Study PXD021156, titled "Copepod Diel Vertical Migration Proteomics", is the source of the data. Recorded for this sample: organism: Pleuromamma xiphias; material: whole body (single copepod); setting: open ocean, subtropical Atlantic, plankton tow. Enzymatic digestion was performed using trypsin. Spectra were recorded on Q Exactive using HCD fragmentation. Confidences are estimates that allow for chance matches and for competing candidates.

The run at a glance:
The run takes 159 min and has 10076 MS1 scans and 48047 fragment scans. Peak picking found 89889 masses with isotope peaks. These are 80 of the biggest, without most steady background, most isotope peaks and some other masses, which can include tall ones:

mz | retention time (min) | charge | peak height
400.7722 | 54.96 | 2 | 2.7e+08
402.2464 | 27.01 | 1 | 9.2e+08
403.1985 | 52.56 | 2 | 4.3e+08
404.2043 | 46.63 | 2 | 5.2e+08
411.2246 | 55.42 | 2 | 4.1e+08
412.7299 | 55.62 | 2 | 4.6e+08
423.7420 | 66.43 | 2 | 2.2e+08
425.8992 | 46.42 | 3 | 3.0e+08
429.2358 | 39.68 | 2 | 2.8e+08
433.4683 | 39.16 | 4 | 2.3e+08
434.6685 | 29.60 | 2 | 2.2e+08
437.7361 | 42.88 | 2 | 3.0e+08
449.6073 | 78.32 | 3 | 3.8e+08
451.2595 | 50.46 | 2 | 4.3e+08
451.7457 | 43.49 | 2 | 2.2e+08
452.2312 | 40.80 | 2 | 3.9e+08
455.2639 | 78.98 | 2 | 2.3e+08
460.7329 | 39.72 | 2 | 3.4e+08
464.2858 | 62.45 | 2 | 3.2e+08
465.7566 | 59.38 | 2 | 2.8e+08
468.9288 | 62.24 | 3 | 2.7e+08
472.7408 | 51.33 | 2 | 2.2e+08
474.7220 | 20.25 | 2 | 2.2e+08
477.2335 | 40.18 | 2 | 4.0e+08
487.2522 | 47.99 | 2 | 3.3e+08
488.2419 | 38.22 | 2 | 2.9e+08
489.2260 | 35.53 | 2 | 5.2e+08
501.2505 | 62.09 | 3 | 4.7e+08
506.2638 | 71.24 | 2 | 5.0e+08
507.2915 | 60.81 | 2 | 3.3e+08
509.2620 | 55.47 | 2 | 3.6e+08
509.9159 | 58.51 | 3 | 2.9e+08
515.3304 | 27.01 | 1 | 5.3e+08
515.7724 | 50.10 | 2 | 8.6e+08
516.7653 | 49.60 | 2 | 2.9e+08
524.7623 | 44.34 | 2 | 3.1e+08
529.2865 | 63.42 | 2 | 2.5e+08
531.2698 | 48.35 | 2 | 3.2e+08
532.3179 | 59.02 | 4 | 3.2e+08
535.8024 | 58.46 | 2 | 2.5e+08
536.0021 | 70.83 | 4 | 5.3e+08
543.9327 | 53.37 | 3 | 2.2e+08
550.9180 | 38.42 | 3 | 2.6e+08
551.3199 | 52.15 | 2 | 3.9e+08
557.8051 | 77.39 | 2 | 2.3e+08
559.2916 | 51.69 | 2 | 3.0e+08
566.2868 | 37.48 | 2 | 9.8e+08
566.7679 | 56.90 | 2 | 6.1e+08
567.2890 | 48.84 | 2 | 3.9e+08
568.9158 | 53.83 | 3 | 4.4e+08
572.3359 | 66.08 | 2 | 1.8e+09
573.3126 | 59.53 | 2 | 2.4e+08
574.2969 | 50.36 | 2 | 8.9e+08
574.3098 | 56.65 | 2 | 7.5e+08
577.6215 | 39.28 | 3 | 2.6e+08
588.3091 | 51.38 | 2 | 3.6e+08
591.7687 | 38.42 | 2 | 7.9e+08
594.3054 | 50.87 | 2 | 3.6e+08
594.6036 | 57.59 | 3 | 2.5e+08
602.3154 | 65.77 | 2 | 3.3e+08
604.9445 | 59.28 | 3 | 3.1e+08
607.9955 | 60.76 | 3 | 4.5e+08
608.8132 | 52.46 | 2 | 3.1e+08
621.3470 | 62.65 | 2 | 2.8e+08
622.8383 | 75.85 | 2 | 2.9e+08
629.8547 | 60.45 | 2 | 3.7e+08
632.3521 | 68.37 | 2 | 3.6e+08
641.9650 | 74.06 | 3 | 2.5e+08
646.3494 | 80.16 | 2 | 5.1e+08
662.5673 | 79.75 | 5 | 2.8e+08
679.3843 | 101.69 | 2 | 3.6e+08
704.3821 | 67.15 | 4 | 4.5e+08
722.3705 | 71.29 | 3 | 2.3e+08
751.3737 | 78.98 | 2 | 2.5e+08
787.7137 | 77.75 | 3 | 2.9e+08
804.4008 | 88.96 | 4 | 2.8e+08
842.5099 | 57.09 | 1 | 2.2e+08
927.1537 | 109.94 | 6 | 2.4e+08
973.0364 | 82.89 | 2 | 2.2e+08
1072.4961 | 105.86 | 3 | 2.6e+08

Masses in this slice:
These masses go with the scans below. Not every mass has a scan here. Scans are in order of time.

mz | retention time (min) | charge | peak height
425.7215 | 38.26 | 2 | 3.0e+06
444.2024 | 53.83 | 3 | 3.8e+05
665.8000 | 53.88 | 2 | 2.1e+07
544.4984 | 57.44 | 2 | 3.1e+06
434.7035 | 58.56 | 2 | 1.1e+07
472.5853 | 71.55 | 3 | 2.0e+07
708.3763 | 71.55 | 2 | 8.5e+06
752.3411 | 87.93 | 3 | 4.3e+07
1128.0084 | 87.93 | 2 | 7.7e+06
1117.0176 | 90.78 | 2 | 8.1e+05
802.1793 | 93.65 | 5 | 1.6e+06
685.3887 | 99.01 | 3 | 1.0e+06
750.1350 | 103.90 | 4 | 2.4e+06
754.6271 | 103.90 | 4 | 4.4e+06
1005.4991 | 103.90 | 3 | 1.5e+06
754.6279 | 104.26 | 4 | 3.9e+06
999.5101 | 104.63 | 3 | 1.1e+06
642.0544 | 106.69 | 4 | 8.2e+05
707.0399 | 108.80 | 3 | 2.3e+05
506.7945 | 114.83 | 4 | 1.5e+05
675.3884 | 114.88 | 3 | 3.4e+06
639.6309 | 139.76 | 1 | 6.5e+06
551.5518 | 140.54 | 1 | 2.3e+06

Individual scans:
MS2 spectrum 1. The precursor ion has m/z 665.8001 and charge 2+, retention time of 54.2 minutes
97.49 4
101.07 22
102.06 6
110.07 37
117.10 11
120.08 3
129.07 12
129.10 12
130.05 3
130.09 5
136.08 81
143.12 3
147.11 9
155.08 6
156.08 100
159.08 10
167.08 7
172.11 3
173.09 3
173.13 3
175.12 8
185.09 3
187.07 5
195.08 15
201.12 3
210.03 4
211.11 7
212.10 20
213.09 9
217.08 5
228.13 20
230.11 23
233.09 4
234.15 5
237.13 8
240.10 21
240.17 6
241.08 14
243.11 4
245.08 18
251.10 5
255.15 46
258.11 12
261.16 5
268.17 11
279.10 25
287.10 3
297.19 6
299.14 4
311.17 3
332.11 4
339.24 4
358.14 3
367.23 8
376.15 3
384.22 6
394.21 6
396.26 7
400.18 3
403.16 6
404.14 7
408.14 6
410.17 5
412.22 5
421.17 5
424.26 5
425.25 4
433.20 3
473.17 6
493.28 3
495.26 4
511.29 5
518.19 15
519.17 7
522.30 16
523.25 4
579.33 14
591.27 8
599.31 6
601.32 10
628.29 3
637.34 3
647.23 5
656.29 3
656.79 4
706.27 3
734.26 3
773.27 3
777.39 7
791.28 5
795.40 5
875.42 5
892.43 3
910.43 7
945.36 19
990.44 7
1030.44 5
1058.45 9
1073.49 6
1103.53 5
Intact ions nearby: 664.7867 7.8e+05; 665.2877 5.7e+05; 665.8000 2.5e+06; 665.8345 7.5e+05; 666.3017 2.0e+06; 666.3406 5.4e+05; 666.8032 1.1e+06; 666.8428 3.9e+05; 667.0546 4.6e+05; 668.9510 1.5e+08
Peptide call: QEYDESGPGIVH - 99%
Assigned peaks: 156.08 = y1 | 255.15 = y2 | 425.25 = y4 | 522.30 = y5 | 579.33 = y6 | 795.40 = y8 | 910.43 = y9 | 1073.49 = y10 | 258.11 = b2 | 421.17 = b3 | 237.13 = y2-H2O | 777.39 = y8-H2O | 240.10 = b2-H2O | 241.08 = b2-NH3 | 403.16 = b3-H2O | 404.14 = b3-NH3 | 518.19 = b4-H2O | 519.17 = b4-NH3 | 647.23 = b5-H2O | 734.26 = b6-H2O | 791.28 = b7-H2O | 945.36 = b9-H2O | 1058.45 = b10-H2O | 101.07 = a1 | 230.11 = a2 | 656.79 = precursor-H2O++ | 155.08 = int(GP) | 212.10 = int(GPG) | 217.08 = int(ES) | 245.08 = int(DE) | 251.10 = int(YD-CO) | 268.17 = int(PGI) | 279.10 = int(YD) | 299.14 = int(SGPG) | 332.11 = int(DES) | 367.23 = int(PGIV) | 408.14 = int(EYD) | 102.06 = imm E | 110.07 = imm H | 136.08 = imm Y

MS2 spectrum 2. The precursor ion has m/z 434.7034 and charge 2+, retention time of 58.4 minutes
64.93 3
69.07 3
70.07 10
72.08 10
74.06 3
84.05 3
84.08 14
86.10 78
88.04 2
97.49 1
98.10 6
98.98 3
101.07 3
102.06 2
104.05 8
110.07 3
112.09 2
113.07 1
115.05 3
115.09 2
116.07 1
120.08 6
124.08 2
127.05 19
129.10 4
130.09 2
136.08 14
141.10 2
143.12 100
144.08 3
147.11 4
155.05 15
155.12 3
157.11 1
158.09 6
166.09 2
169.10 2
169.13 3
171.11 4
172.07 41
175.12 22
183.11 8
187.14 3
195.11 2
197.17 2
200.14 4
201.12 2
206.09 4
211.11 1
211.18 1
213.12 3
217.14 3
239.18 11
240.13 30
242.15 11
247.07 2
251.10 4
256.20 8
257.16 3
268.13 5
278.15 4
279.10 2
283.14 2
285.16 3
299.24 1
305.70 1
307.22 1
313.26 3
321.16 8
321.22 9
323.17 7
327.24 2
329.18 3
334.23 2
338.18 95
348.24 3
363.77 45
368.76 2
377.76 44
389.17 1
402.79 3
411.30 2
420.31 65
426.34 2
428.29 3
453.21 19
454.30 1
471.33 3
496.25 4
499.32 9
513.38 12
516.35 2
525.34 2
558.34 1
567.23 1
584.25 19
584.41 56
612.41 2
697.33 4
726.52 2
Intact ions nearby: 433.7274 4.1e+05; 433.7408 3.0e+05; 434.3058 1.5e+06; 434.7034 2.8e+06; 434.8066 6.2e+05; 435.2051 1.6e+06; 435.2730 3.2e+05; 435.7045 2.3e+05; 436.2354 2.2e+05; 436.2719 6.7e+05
Peptide call: NGIMDYR - 90%
Assigned peaks: 175.12 = y1 | 338.18 = y2 | 453.21 = y3 | 584.25 = y4 | 697.33 = y5 | 172.07 = b2 | 285.16 = b3 | 157.11 = y1-H2O | 158.09 = y1-NH3 | 321.16 = y2-NH3 | 567.23 = y4-NH3 | 155.05 = b2-NH3 | 268.13 = b3-NH3 | 144.08 = a2 | 257.16 = a3 | 86.10 = imm L/I | 88.04 = imm D | 104.05 = imm M | 112.09 = imm R-NH3 | 136.08 = imm Y

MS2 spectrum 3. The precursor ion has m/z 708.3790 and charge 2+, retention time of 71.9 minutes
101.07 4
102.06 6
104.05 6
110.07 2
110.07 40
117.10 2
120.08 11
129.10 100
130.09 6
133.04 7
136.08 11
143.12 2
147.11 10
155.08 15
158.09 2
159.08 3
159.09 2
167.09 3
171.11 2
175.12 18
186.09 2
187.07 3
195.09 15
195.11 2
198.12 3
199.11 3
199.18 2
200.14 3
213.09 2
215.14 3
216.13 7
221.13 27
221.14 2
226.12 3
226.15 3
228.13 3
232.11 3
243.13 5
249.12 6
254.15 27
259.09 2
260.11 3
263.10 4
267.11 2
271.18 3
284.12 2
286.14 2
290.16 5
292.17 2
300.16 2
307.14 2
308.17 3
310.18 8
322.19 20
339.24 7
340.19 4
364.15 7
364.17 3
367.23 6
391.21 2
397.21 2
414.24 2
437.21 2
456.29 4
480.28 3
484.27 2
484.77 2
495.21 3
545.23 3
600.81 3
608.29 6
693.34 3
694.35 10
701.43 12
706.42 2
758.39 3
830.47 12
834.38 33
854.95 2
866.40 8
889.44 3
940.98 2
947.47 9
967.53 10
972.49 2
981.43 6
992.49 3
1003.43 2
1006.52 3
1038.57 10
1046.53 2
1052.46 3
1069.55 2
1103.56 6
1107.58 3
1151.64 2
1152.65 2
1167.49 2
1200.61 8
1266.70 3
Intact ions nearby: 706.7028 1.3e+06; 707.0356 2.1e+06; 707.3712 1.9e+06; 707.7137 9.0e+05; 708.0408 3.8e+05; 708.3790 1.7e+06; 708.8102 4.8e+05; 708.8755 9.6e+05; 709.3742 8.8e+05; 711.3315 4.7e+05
Peptide call: SKPGVLPELMGC(+57.02)K - 90%
Assigned peaks: 147.11 = y1 | 307.14 = y2 | 364.17 = y3 | 495.21 = y4 | 608.29 = y5 | 834.38 = y7 | 947.47 = y8 | 1046.53 = y9 | 1103.56 = y10 | 1200.61 = y11 | 600.81 = y11++ | 216.13 = b2 | 129.10 = y1-H2O | 130.09 = y1-NH3 | 198.12 = b2-H2O | 199.11 = b2-NH3 | 102.06 = imm E | 104.05 = imm M | 133.04 = imm C(cam)

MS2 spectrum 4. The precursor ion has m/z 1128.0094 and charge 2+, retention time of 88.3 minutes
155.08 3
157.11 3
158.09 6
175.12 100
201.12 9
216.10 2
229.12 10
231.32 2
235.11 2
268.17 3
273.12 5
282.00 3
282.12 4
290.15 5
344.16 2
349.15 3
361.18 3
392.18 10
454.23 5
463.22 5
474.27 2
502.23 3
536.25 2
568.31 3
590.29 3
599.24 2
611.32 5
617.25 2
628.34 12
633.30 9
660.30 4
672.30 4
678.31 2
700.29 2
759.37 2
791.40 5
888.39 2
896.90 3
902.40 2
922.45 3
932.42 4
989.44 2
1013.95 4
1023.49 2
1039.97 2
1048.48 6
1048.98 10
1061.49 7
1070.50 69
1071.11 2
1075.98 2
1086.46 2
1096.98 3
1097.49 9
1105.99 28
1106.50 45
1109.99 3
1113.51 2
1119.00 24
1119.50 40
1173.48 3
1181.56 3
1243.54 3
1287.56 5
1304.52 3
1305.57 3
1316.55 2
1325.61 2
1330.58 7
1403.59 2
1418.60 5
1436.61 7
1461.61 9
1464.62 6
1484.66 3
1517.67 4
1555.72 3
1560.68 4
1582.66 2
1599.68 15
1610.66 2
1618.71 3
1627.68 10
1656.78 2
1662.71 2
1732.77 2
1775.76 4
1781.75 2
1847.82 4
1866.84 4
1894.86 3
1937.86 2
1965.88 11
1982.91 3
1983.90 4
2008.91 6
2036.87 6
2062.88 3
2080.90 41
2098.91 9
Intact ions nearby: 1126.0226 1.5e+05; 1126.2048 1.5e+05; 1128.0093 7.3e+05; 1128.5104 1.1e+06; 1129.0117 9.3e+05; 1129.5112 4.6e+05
Peptide call: no reliable match

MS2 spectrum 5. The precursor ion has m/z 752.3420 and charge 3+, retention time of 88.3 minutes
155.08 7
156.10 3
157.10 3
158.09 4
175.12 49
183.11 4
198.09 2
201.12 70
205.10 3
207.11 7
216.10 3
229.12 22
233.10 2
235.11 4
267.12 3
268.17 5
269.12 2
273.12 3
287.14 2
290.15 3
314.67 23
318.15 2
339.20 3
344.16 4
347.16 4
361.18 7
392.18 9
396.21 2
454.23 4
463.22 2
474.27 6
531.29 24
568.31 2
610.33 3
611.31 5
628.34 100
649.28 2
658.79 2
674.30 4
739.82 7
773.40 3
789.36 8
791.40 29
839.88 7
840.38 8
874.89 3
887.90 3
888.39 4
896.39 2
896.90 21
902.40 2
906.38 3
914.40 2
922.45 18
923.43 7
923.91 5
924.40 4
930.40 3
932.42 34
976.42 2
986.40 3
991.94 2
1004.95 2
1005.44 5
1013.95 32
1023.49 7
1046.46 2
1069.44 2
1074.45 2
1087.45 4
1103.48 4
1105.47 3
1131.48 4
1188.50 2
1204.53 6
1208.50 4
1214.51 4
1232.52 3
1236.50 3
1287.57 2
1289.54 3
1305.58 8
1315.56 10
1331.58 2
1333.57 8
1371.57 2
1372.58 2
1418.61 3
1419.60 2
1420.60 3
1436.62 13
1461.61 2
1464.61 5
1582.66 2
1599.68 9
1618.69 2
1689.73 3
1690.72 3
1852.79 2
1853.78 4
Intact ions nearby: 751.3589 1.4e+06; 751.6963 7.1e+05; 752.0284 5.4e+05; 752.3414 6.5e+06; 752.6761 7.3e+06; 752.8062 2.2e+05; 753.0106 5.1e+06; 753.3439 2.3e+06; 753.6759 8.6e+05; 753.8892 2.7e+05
Peptide call: no reliable match

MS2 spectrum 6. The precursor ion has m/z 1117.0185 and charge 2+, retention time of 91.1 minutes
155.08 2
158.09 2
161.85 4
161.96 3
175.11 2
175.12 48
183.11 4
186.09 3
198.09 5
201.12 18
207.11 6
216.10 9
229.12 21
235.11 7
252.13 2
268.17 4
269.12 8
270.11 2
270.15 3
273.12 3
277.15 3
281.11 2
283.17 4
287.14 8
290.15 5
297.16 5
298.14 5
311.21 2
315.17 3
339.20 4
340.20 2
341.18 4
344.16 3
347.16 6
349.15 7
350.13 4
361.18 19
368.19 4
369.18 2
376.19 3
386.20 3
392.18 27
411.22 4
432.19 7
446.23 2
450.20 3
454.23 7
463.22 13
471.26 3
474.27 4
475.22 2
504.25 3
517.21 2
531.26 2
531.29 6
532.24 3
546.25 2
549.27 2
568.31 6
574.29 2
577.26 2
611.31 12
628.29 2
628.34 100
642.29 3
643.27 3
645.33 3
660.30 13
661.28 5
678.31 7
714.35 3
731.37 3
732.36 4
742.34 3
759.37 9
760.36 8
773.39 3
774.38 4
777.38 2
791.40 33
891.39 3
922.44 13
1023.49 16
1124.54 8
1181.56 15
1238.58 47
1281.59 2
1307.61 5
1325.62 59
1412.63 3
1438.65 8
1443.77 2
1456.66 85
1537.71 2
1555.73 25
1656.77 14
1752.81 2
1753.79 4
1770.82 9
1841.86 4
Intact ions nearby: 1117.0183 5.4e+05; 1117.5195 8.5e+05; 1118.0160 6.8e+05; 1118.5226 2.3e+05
Peptide call: DLYANTVMSGGTTMYPGIADR - 99%
Assigned peaks: 175.12 = y1 | 290.15 = y2 | 361.18 = y3 | 474.27 = y4 | 531.29 = y5 | 628.34 = y6 | 791.40 = y7 | 922.44 = y8 | 1023.49 = y9 | 1124.54 = y10 | 1181.56 = y11 | 1238.58 = y12 | 1325.62 = y13 | 1456.66 = y14 | 1555.73 = y15 | 1656.77 = y16 | 1770.82 = y17 | 1841.86 = y18 | 229.12 = b2 | 392.18 = b3 | 463.22 = b4 | 577.26 = b5 | 678.31 = b6 | 777.38 = b7 | 158.09 = y1-NH3 | 273.12 = y2-NH3 | 344.16 = y3-NH3 | 611.31 = y6-NH3 | 773.39 = y7-H2O | 774.38 = y7-NH3 | 1307.61 = y13-H2O | 1438.65 = y14-H2O | 1537.71 = y15-H2O | 1752.81 = y17-H2O | 1753.79 = y17-NH3 | 660.30 = b6-H2O | 661.28 = b6-NH3 | 759.37 = b7-H2O | 760.36 = b7-NH3 | 891.39 = b8-NH3 | 201.12 = a2 | 549.27 = a5 | 155.08 = int(PG) | 186.09 = int(AN) | 198.09 = int(NT-H2O) | 207.11 = int(YA-CO) | 216.10 = int(NT) | 235.11 = int(YA) | 268.17 = int(PGI) | 269.12 = int(ANT-H2O) | 277.15 = int(LY) | 287.14 = int(ANT) | 297.16 = int(NTV-H2O) | 315.17 = int(NTV) | 339.20 = int(PGIA) | 349.15 = int(YAN) | 386.20 = int(ANTV) | 450.20 = int(YANT) | 454.23 = int(PGIAD)

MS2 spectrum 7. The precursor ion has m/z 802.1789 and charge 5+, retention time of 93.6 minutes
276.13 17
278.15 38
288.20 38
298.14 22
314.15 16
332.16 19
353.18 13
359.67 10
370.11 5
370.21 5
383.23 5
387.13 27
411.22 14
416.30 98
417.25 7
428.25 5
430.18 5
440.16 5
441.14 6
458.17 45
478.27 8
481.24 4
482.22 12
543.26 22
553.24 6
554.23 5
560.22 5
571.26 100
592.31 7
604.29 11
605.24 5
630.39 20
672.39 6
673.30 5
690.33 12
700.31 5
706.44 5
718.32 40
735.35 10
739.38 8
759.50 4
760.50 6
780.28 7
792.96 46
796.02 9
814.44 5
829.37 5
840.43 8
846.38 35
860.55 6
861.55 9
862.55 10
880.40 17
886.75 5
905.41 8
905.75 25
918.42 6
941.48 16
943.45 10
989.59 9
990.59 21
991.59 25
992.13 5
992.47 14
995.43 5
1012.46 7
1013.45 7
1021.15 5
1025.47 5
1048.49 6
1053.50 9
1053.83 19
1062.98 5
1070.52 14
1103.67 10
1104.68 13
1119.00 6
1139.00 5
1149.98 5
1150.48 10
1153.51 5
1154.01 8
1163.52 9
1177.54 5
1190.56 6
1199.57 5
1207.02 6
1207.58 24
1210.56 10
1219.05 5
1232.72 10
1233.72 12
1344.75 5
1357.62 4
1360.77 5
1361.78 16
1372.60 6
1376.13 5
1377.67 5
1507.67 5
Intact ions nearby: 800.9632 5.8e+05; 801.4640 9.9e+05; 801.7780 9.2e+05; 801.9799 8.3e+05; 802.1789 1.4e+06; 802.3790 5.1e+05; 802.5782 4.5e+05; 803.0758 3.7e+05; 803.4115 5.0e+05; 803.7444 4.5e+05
Peptide call: C(+57.02)PEALFQPSFLGMESC(+57.02)GIHETVYNSIMKC(+57.02)DVDIR at M+3 - 85%
Assigned peaks: 288.20 = y2 | 1357.62 = y23++ | 905.41 = y23+++ | 992.13 = y25+++ | 1021.15 = y26+++ | 1053.50 = y27+++ | 387.13 = b3 | 458.17 = b4 | 571.26 = b5 | 718.32 = b6 | 846.38 = b7 | 943.45 = b8 | 1177.54 = b10 | 1190.56 = y20-NH3++ | 440.16 = b4-H2O | 553.24 = b5-H2O | 700.31 = b6-H2O | 829.37 = b7-NH3 | 1012.46 = b9-H2O | 1013.45 = b9-NH3 | 1376.13 = b24-NH3++ | 430.18 = a4 | 543.26 = a5 | 690.33 = a6 | 298.14 = int(PEA) | 314.15 = int(PSF-H2O) | 332.16 = int(PSF) | 411.22 = int(PEAL) | 481.24 = int(IHET) | 905.75 = y23+++ isotope | 992.47 = y25+++ isotope | 1053.83 = y27+++ isotope

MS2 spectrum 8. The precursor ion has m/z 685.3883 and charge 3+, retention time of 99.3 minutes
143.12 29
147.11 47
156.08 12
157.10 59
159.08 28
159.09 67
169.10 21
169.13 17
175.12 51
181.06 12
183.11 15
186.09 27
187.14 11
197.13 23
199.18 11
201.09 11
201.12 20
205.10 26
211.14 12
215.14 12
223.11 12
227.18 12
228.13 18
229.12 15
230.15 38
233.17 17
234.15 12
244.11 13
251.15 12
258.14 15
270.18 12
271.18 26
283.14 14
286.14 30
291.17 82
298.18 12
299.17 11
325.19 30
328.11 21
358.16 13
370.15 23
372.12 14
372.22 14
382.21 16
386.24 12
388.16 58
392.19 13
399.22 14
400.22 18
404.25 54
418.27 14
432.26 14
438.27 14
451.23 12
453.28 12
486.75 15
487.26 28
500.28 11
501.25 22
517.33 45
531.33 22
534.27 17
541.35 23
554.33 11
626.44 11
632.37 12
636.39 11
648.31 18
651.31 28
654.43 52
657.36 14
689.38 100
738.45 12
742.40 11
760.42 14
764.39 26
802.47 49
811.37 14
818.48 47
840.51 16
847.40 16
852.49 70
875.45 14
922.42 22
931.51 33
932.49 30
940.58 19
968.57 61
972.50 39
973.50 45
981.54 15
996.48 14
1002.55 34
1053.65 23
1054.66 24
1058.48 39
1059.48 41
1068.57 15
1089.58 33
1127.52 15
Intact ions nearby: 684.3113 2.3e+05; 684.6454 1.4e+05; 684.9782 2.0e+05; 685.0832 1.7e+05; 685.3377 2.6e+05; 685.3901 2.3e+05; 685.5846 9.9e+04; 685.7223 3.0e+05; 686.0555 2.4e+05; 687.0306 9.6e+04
Peptide call: RTGLIIWAGLPDDVQASLK at M+1 - 98%
Assigned peaks: 147.11 = y1 | 418.27 = y4 | 760.42 = y7 | 875.45 = y8 | 972.50 = y9 | 486.75 = y9++ | 541.35 = b5 | 271.18 = b5++ | 654.43 = b6 | 840.51 = b7 | 968.57 = b9 | 201.12 = y4-NH3++ | 742.40 = y7-H2O | 1068.57 = y10-NH3 | 626.44 = a6 | 940.58 = a9 | 159.09 = imm W | 487.26 = y9++ isotope | 973.50 = y9 isotope

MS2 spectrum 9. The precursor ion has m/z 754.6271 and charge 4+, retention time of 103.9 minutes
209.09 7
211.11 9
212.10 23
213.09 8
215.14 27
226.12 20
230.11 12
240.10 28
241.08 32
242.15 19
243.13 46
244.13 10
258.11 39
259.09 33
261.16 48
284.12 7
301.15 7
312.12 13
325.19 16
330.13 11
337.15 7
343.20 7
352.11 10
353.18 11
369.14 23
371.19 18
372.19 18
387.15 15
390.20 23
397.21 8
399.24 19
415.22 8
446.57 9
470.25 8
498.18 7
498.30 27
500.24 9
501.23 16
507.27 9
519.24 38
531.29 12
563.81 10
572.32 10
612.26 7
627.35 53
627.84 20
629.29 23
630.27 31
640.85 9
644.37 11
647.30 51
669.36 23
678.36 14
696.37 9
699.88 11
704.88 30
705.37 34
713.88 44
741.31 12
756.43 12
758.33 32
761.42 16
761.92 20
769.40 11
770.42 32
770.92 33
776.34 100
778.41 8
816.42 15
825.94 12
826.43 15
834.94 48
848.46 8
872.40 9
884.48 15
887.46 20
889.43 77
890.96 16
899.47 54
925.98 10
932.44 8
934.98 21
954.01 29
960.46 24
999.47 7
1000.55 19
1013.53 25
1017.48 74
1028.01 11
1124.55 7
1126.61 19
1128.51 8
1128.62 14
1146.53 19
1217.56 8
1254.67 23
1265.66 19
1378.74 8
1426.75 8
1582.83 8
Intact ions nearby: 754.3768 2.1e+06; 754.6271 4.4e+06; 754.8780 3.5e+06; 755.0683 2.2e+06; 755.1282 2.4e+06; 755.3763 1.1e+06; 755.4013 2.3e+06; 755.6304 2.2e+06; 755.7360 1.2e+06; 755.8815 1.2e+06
Peptide call: RLELEKEELQ(+0.98)AALEEAEAALEQEENK at M+2 - 70%; or RLELEKEELQAALEEAEAALEQEENK at M+3 - 15%
Assigned peaks for the first candidate: 261.16 = y2 | 390.20 = y3 | 519.24 = y4 | 647.30 = y5 | 776.34 = y6 | 889.43 = y7 | 960.46 = y8 | 399.24 = b3 | 244.13 = y2-NH3 | 372.19 = y3-H2O | 501.23 = y4-H2O | 629.29 = y5-H2O | 630.27 = y5-NH3 | 758.33 = y6-H2O | 872.40 = y7-NH3 | 312.12 = int(EEA-H2O) | 330.13 = int(EEA) | 353.18 = int(LEQ-H2O) | 369.14 = int(EQE-H2O) | 371.19 = int(LEQ) | 387.15 = int(EQE) | 500.24 = int(LEQE)

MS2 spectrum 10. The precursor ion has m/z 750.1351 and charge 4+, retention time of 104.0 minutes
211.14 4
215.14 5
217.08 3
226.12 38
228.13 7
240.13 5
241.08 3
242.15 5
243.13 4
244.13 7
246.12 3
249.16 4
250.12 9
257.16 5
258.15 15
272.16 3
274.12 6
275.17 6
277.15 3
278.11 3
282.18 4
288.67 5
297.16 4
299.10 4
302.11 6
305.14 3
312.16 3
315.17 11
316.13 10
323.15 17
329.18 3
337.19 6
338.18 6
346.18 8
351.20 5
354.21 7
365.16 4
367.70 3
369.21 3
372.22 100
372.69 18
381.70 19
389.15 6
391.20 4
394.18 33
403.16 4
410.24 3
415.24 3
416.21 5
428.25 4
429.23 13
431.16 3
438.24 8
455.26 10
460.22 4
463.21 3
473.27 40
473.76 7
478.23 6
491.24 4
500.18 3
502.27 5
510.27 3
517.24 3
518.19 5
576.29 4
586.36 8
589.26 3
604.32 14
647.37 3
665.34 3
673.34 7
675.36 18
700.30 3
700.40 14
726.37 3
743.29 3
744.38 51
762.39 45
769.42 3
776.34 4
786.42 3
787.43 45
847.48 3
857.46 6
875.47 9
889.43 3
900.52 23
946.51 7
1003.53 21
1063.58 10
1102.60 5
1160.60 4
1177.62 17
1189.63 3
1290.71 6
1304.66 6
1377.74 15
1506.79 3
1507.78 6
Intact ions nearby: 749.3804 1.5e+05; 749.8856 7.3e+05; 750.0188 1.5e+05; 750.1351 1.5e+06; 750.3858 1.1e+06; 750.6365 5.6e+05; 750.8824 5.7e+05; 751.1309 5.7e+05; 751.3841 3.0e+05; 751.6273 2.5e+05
Peptide call: GHQAPLASLAGVSDWESLNYLSNITPQK at M+1 - 99%
Assigned peaks: 275.17 = y2 | 372.22 = y3 | 473.27 = y4 | 586.36 = y5 | 700.40 = y6 | 787.43 = y7 | 900.52 = y8 | 1063.58 = y9 | 1177.62 = y10 | 1290.71 = y11 | 1377.74 = y12 | 1506.79 = y13 | 323.15 = b3 | 394.18 = b4 | 491.24 = b5 | 246.12 = b5++ | 604.32 = b6 | 675.36 = b7 | 338.18 = b7++ | 762.39 = b8 | 381.70 = b8++ | 875.47 = b9 | 438.24 = b9++ | 946.51 = b10 | 473.76 = b10++ | 1003.53 = b11 | 502.27 = b11++ | 1102.60 = b12 | 1189.63 = b13 | 1304.66 = b14 | 257.16 = y2-H2O | 258.15 = y2-NH3 | 354.21 = y3-H2O | 455.26 = y4-H2O | 228.13 = y4-H2O++ | 769.42 = y7-H2O | 1160.60 = y10-NH3 | 305.14 = b3-H2O | 744.38 = b8-H2O | 372.69 = b8-H2O++ | 857.46 = b9-H2O | 429.23 = b9-H2O++ | 647.37 = a7 | 847.48 = a9 | 211.14 = int(PL) | 215.14 = int(IT) | 217.08 = int(ES) | 226.12 = int(PQ) | 242.15 = int(LAG) | 244.13 = int(GVS) | 249.16 = int(YL-CO) | 250.12 = int(NY-CO) | 272.16 = int(LAS) | 274.12 = int(DW-CO) | 277.15 = int(YL) | 278.11 = int(NY) | 282.18 = int(APL) | 297.16 = int(QAP) | 302.11 = int(DW) | 315.17 = int(SLN) | 316.13 = int(WE) | 329.18 = int(NIT) | 369.21 = int(PLAS) | 389.15 = int(SDW) | 391.20 = int(LNY) | 403.16 = int(WES) | 410.24 = int(QAPL) | 416.21 = int(SNIT) | 428.25 = int(LSNI) | 431.16 = int(DWE) | 478.23 = int(SLNY) | 518.19 = int(SDWE)

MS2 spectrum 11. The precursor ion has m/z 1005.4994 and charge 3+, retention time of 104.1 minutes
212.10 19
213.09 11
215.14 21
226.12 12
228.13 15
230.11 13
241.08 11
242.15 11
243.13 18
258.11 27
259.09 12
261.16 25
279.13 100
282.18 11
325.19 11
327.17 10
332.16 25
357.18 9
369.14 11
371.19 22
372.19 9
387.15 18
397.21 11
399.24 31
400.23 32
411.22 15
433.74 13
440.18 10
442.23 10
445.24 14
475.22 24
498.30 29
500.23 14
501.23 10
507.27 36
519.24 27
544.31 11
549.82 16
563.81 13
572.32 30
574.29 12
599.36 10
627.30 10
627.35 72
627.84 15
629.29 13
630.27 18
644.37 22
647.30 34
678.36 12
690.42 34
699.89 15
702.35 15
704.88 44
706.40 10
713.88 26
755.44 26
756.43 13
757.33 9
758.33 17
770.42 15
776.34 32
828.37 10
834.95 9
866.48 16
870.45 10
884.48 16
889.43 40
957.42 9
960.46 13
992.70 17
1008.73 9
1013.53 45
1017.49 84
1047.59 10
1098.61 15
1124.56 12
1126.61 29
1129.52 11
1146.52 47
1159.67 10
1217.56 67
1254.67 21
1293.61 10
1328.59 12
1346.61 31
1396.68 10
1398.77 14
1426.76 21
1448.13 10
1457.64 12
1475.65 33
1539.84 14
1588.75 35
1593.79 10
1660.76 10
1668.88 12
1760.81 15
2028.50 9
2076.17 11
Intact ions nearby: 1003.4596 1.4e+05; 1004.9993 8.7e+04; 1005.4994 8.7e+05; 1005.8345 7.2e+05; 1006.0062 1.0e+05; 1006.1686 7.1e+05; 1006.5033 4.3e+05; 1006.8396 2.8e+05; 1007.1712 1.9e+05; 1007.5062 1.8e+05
Peptide call: RLELEKEELQ(+0.98)AALEEAEAALEQEENK at M+1 - 70%; or RLELEKEELQAALEEAEAALEQEENK at M+2 - 15%
Assigned peaks for the first candidate: 261.16 = y2 | 519.24 = y4 | 647.30 = y5 | 776.34 = y6 | 889.43 = y7 | 960.46 = y8 | 399.24 = b3 | 372.19 = y3-H2O | 501.23 = y4-H2O | 629.29 = y5-H2O | 630.27 = y5-NH3 | 758.33 = y6-H2O

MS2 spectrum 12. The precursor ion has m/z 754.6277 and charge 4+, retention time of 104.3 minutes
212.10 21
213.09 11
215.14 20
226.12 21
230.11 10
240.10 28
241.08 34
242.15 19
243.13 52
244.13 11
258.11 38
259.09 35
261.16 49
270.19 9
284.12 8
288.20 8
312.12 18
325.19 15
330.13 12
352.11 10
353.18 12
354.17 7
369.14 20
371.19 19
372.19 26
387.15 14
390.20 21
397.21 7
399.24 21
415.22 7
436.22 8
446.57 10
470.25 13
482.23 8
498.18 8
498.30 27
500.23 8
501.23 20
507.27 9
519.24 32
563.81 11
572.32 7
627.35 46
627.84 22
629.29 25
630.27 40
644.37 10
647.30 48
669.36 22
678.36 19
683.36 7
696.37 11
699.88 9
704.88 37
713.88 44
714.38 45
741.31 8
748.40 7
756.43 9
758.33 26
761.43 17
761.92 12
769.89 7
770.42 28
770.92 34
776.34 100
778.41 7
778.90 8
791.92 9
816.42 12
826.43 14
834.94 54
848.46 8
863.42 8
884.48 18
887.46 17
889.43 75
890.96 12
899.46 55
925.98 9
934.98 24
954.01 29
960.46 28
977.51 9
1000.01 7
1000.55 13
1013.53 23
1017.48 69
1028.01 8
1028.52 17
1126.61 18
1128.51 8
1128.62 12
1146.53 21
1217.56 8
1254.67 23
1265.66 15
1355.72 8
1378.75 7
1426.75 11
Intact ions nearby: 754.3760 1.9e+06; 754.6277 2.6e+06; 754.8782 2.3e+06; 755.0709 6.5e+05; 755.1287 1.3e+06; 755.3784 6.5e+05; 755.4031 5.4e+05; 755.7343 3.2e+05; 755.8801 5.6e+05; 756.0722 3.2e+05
Peptide call: RLELEKEELQ(+0.98)AALEEAEAALEQEENK at M+2 - 70%; or RLELEKEELQAALEEAEAALEQEENK at M+3 - 15%
Assigned peaks for the first candidate: 261.16 = y2 | 390.20 = y3 | 519.24 = y4 | 647.30 = y5 | 776.34 = y6 | 889.43 = y7 | 960.46 = y8 | 270.19 = b2 | 399.24 = b3 | 244.13 = y2-NH3 | 372.19 = y3-H2O | 501.23 = y4-H2O | 629.29 = y5-H2O | 630.27 = y5-NH3 | 758.33 = y6-H2O | 312.12 = int(EEA-H2O) | 330.13 = int(EEA) | 353.18 = int(LEQ-H2O) | 369.14 = int(EQE-H2O) | 371.19 = int(LEQ) | 387.15 = int(EQE) | 500.23 = int(LEQE)

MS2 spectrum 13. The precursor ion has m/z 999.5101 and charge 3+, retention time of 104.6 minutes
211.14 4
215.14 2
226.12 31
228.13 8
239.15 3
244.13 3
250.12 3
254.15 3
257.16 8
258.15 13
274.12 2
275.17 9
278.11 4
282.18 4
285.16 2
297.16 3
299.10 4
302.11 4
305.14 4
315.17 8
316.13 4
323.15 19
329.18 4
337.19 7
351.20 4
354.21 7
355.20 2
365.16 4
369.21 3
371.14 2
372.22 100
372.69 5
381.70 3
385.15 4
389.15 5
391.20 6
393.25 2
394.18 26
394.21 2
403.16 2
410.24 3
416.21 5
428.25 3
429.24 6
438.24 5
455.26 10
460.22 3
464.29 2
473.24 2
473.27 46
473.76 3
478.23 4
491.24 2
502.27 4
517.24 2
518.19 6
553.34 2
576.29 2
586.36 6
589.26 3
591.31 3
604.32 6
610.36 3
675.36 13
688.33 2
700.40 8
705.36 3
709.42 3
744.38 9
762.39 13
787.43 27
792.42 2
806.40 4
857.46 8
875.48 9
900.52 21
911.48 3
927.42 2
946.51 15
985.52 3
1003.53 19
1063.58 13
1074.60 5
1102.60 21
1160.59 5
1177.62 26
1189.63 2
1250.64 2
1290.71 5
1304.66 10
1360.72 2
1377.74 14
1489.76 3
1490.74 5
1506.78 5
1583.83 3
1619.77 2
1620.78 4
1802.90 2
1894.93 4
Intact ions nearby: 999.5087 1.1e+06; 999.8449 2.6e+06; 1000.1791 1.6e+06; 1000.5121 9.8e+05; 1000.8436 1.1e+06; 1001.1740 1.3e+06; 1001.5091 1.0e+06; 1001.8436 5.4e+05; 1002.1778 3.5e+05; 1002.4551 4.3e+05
Peptide call: GHQAPLASLAGVSDWESLNYLSNITPQK - 99%
Assigned peaks: 275.17 = y2 | 372.22 = y3 | 473.27 = y4 | 586.36 = y5 | 700.40 = y6 | 787.43 = y7 | 900.52 = y8 | 1063.58 = y9 | 1177.62 = y10 | 1290.71 = y11 | 1377.74 = y12 | 1506.78 = y13 | 1894.93 = y16 | 323.15 = b3 | 394.18 = b4 | 491.24 = b5 | 604.32 = b6 | 675.36 = b7 | 762.39 = b8 | 381.70 = b8++ | 875.48 = b9 | 438.24 = b9++ | 946.51 = b10 | 473.76 = b10++ | 1003.53 = b11 | 502.27 = b11++ | 1102.60 = b12 | 1189.63 = b13 | 1304.66 = b14 | 1490.74 = b15 | 1619.77 = b16 | 257.16 = y2-H2O | 258.15 = y2-NH3 | 354.21 = y3-H2O | 355.20 = y3-NH3 | 455.26 = y4-H2O | 228.13 = y4-H2O++ | 1160.59 = y10-NH3 | 1360.72 = y12-NH3 | 1489.76 = y13-NH3 | 305.14 = b3-H2O | 744.38 = b8-H2O | 372.69 = b8-H2O++ | 857.46 = b9-H2O | 985.52 = b11-H2O | 1074.60 = a12 | 211.14 = int(PL) | 215.14 = int(IT) | 226.12 = int(PQ) | 244.13 = int(GVS) | 250.12 = int(NY-CO) | 274.12 = int(DW-CO) | 278.11 = int(NY) | 282.18 = int(APL) | 297.16 = int(QAP) | 302.11 = int(DW) | 315.17 = int(SLN) | 316.13 = int(WE) | 329.18 = int(NIT) | 369.21 = int(PLAS) | 371.14 = int(SDW-H2O) | 385.15 = int(WES-H2O) | 389.15 = int(SDW) | 391.20 = int(LNY) | 403.16 = int(WES) | 410.24 = int(QAPL) | 416.21 = int(SNIT) | 428.25 = int(LSNI) | 478.23 = int(SLNY) | 518.19 = int(SDWE) | 553.34 = int(PLASLA) | 1620.78 = b16 isotope

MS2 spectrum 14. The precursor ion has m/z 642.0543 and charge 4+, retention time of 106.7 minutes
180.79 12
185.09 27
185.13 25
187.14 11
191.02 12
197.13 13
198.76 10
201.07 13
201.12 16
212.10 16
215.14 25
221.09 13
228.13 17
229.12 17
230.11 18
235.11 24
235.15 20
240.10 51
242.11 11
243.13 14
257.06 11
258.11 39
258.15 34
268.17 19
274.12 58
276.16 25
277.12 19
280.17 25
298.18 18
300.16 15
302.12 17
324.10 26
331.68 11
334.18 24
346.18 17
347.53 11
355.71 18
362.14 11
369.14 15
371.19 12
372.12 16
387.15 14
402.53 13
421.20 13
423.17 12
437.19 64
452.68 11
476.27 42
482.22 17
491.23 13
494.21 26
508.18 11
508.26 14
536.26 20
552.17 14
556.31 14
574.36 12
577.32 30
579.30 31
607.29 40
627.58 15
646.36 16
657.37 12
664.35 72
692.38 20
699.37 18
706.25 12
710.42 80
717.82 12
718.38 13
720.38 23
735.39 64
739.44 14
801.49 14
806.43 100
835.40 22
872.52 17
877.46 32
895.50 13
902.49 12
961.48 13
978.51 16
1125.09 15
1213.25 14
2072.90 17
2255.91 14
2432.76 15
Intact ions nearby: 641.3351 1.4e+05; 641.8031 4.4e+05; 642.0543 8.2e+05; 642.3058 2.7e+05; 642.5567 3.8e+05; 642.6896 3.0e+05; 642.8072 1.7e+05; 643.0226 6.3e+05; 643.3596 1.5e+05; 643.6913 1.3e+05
Peptide call: LC(+57.02)YVALDFEQEM(+15.99)ATAAASTSLEK at M+1 - 99%
Assigned peaks: 276.16 = y2 | 476.27 = y4 | 577.32 = y5 | 664.35 = y6 | 735.39 = y7 | 806.43 = y8 | 877.46 = y9 | 978.51 = y10 | 274.12 = b2 | 437.19 = b3 | 536.26 = b4 | 607.29 = b5 | 720.38 = b6 | 835.40 = b7 | 258.15 = y2-H2O | 961.48 = y10-NH3 | 508.26 = a4 | 579.30 = a5 | 692.38 = a6 | 212.10 = int(AAS-H2O) | 230.11 = int(AAS) | 300.16 = int(ALD) | 334.18 = int(YVA) | 369.14 = int(EQE-H2O) | 387.15 = int(EQE) | 423.17 = int(C(+57.02)YV) | 494.21 = int(C(+57.02)YVA)

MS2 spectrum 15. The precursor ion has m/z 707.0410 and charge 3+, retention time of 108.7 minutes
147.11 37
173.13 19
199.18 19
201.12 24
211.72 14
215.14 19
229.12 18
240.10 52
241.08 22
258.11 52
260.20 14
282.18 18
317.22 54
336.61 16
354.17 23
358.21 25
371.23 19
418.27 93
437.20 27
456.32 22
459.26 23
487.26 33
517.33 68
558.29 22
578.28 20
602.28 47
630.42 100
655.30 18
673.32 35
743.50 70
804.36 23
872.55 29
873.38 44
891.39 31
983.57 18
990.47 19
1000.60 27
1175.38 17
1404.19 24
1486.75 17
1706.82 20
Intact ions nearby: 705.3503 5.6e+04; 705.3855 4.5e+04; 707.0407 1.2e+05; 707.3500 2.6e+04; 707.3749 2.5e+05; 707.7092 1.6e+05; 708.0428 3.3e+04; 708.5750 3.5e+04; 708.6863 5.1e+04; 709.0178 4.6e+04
Peptide call: APEFVEMSVEQEILVTGIK - 99%
Assigned peaks: 147.11 = y1 | 260.20 = y2 | 317.22 = y3 | 418.27 = y4 | 517.33 = y5 | 630.42 = y6 | 743.50 = y7 | 872.55 = y8 | 1000.60 = y9 | 673.32 = b6 | 804.36 = b7 | 891.39 = b8 | 990.47 = b9 | 201.12 = y4-NH3++ | 983.57 = y9-NH3 | 655.30 = b6-H2O | 873.38 = b8-H2O | 229.12 = int(VE) | 240.10 = int(EQ-H2O) | 258.11 = int(EQ) | 371.23 = int(LVTG) | 602.28 = int(PEFVE)

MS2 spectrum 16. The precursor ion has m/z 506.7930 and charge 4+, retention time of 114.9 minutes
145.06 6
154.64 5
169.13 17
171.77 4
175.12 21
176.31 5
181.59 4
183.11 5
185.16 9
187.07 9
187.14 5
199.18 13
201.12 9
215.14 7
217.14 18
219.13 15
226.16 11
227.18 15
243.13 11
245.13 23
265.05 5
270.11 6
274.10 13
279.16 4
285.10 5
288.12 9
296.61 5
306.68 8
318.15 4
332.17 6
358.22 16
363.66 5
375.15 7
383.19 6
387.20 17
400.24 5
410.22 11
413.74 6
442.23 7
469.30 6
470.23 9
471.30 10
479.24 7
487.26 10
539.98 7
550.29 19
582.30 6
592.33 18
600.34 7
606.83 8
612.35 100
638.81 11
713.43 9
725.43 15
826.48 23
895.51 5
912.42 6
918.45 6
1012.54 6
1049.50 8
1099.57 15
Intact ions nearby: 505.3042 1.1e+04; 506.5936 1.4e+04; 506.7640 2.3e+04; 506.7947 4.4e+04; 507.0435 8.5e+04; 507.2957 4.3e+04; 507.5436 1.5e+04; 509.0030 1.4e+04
Peptide call: LMLLLEVISGETLPKPDR - 99%
Assigned peaks: 175.12 = y1 | 387.20 = y3 | 612.35 = y5 | 306.68 = y5++ | 725.43 = y6 | 826.48 = y7 | 413.74 = y7++ | 1012.54 = y9 | 1099.57 = y10 | 550.29 = y10++ | 606.83 = y11++ | 245.13 = b2 | 358.22 = b3 | 471.30 = b4 | 713.43 = b6 | 217.14 = a2 | 145.06 = int(SG) | 183.11 = int(IS-H2O) | 187.07 = int(GE) | 187.14 = int(TL-CO) | 199.18 = int(LL-CO) | 201.12 = int(IS) | 215.14 = int(TL) | 226.16 = int(PK) | 227.18 = int(LL) | 243.13 = int(LE) | 270.11 = int(GET-H2O) | 274.10 = int(SGE) | 288.12 = int(GET) | 375.15 = int(SGET) | 469.30 = int(LLLE)

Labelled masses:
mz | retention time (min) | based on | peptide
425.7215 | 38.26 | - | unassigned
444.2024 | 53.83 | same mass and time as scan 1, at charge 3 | QEYDESGPGIVH
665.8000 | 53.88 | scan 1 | QEYDESGPGIVH
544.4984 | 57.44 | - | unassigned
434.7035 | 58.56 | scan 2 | NGIMDYR
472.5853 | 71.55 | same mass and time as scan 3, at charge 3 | SKPGVLPELMGC(+57.02)K
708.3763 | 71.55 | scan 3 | SKPGVLPELMGC(+57.02)K
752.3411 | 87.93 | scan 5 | unassigned
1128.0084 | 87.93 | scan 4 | unassigned
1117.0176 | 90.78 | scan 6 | DLYANTVMSGGTTMYPGIADR
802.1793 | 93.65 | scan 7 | C(+57.02)PEALFQPSFLGMESC(+57.02)GIHETVYNSIMKC(+57.02)DVDIR at M+3
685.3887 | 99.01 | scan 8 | RTGLIIWAGLPDDVQASLK at M+1
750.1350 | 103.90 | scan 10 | GHQAPLASLAGVSDWESLNYLSNITPQK at M+1
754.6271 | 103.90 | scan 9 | RLELEKEELQ(+0.98)AALEEAEAALEQEENK at M+2 (uncertain)
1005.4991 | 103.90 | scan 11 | RLELEKEELQ(+0.98)AALEEAEAALEQEENK at M+1 (uncertain)
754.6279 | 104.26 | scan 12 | RLELEKEELQ(+0.98)AALEEAEAALEQEENK at M+2 (uncertain)
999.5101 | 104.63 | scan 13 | GHQAPLASLAGVSDWESLNYLSNITPQK
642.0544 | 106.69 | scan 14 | LC(+57.02)YVALDFEQEM(+15.99)ATAAASTSLEK at M+1
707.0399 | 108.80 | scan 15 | APEFVEMSVEQEILVTGIK
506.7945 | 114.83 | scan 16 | LMLLLEVISGETLPKPDR
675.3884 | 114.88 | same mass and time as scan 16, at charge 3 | LMLLLEVISGETLPKPDR
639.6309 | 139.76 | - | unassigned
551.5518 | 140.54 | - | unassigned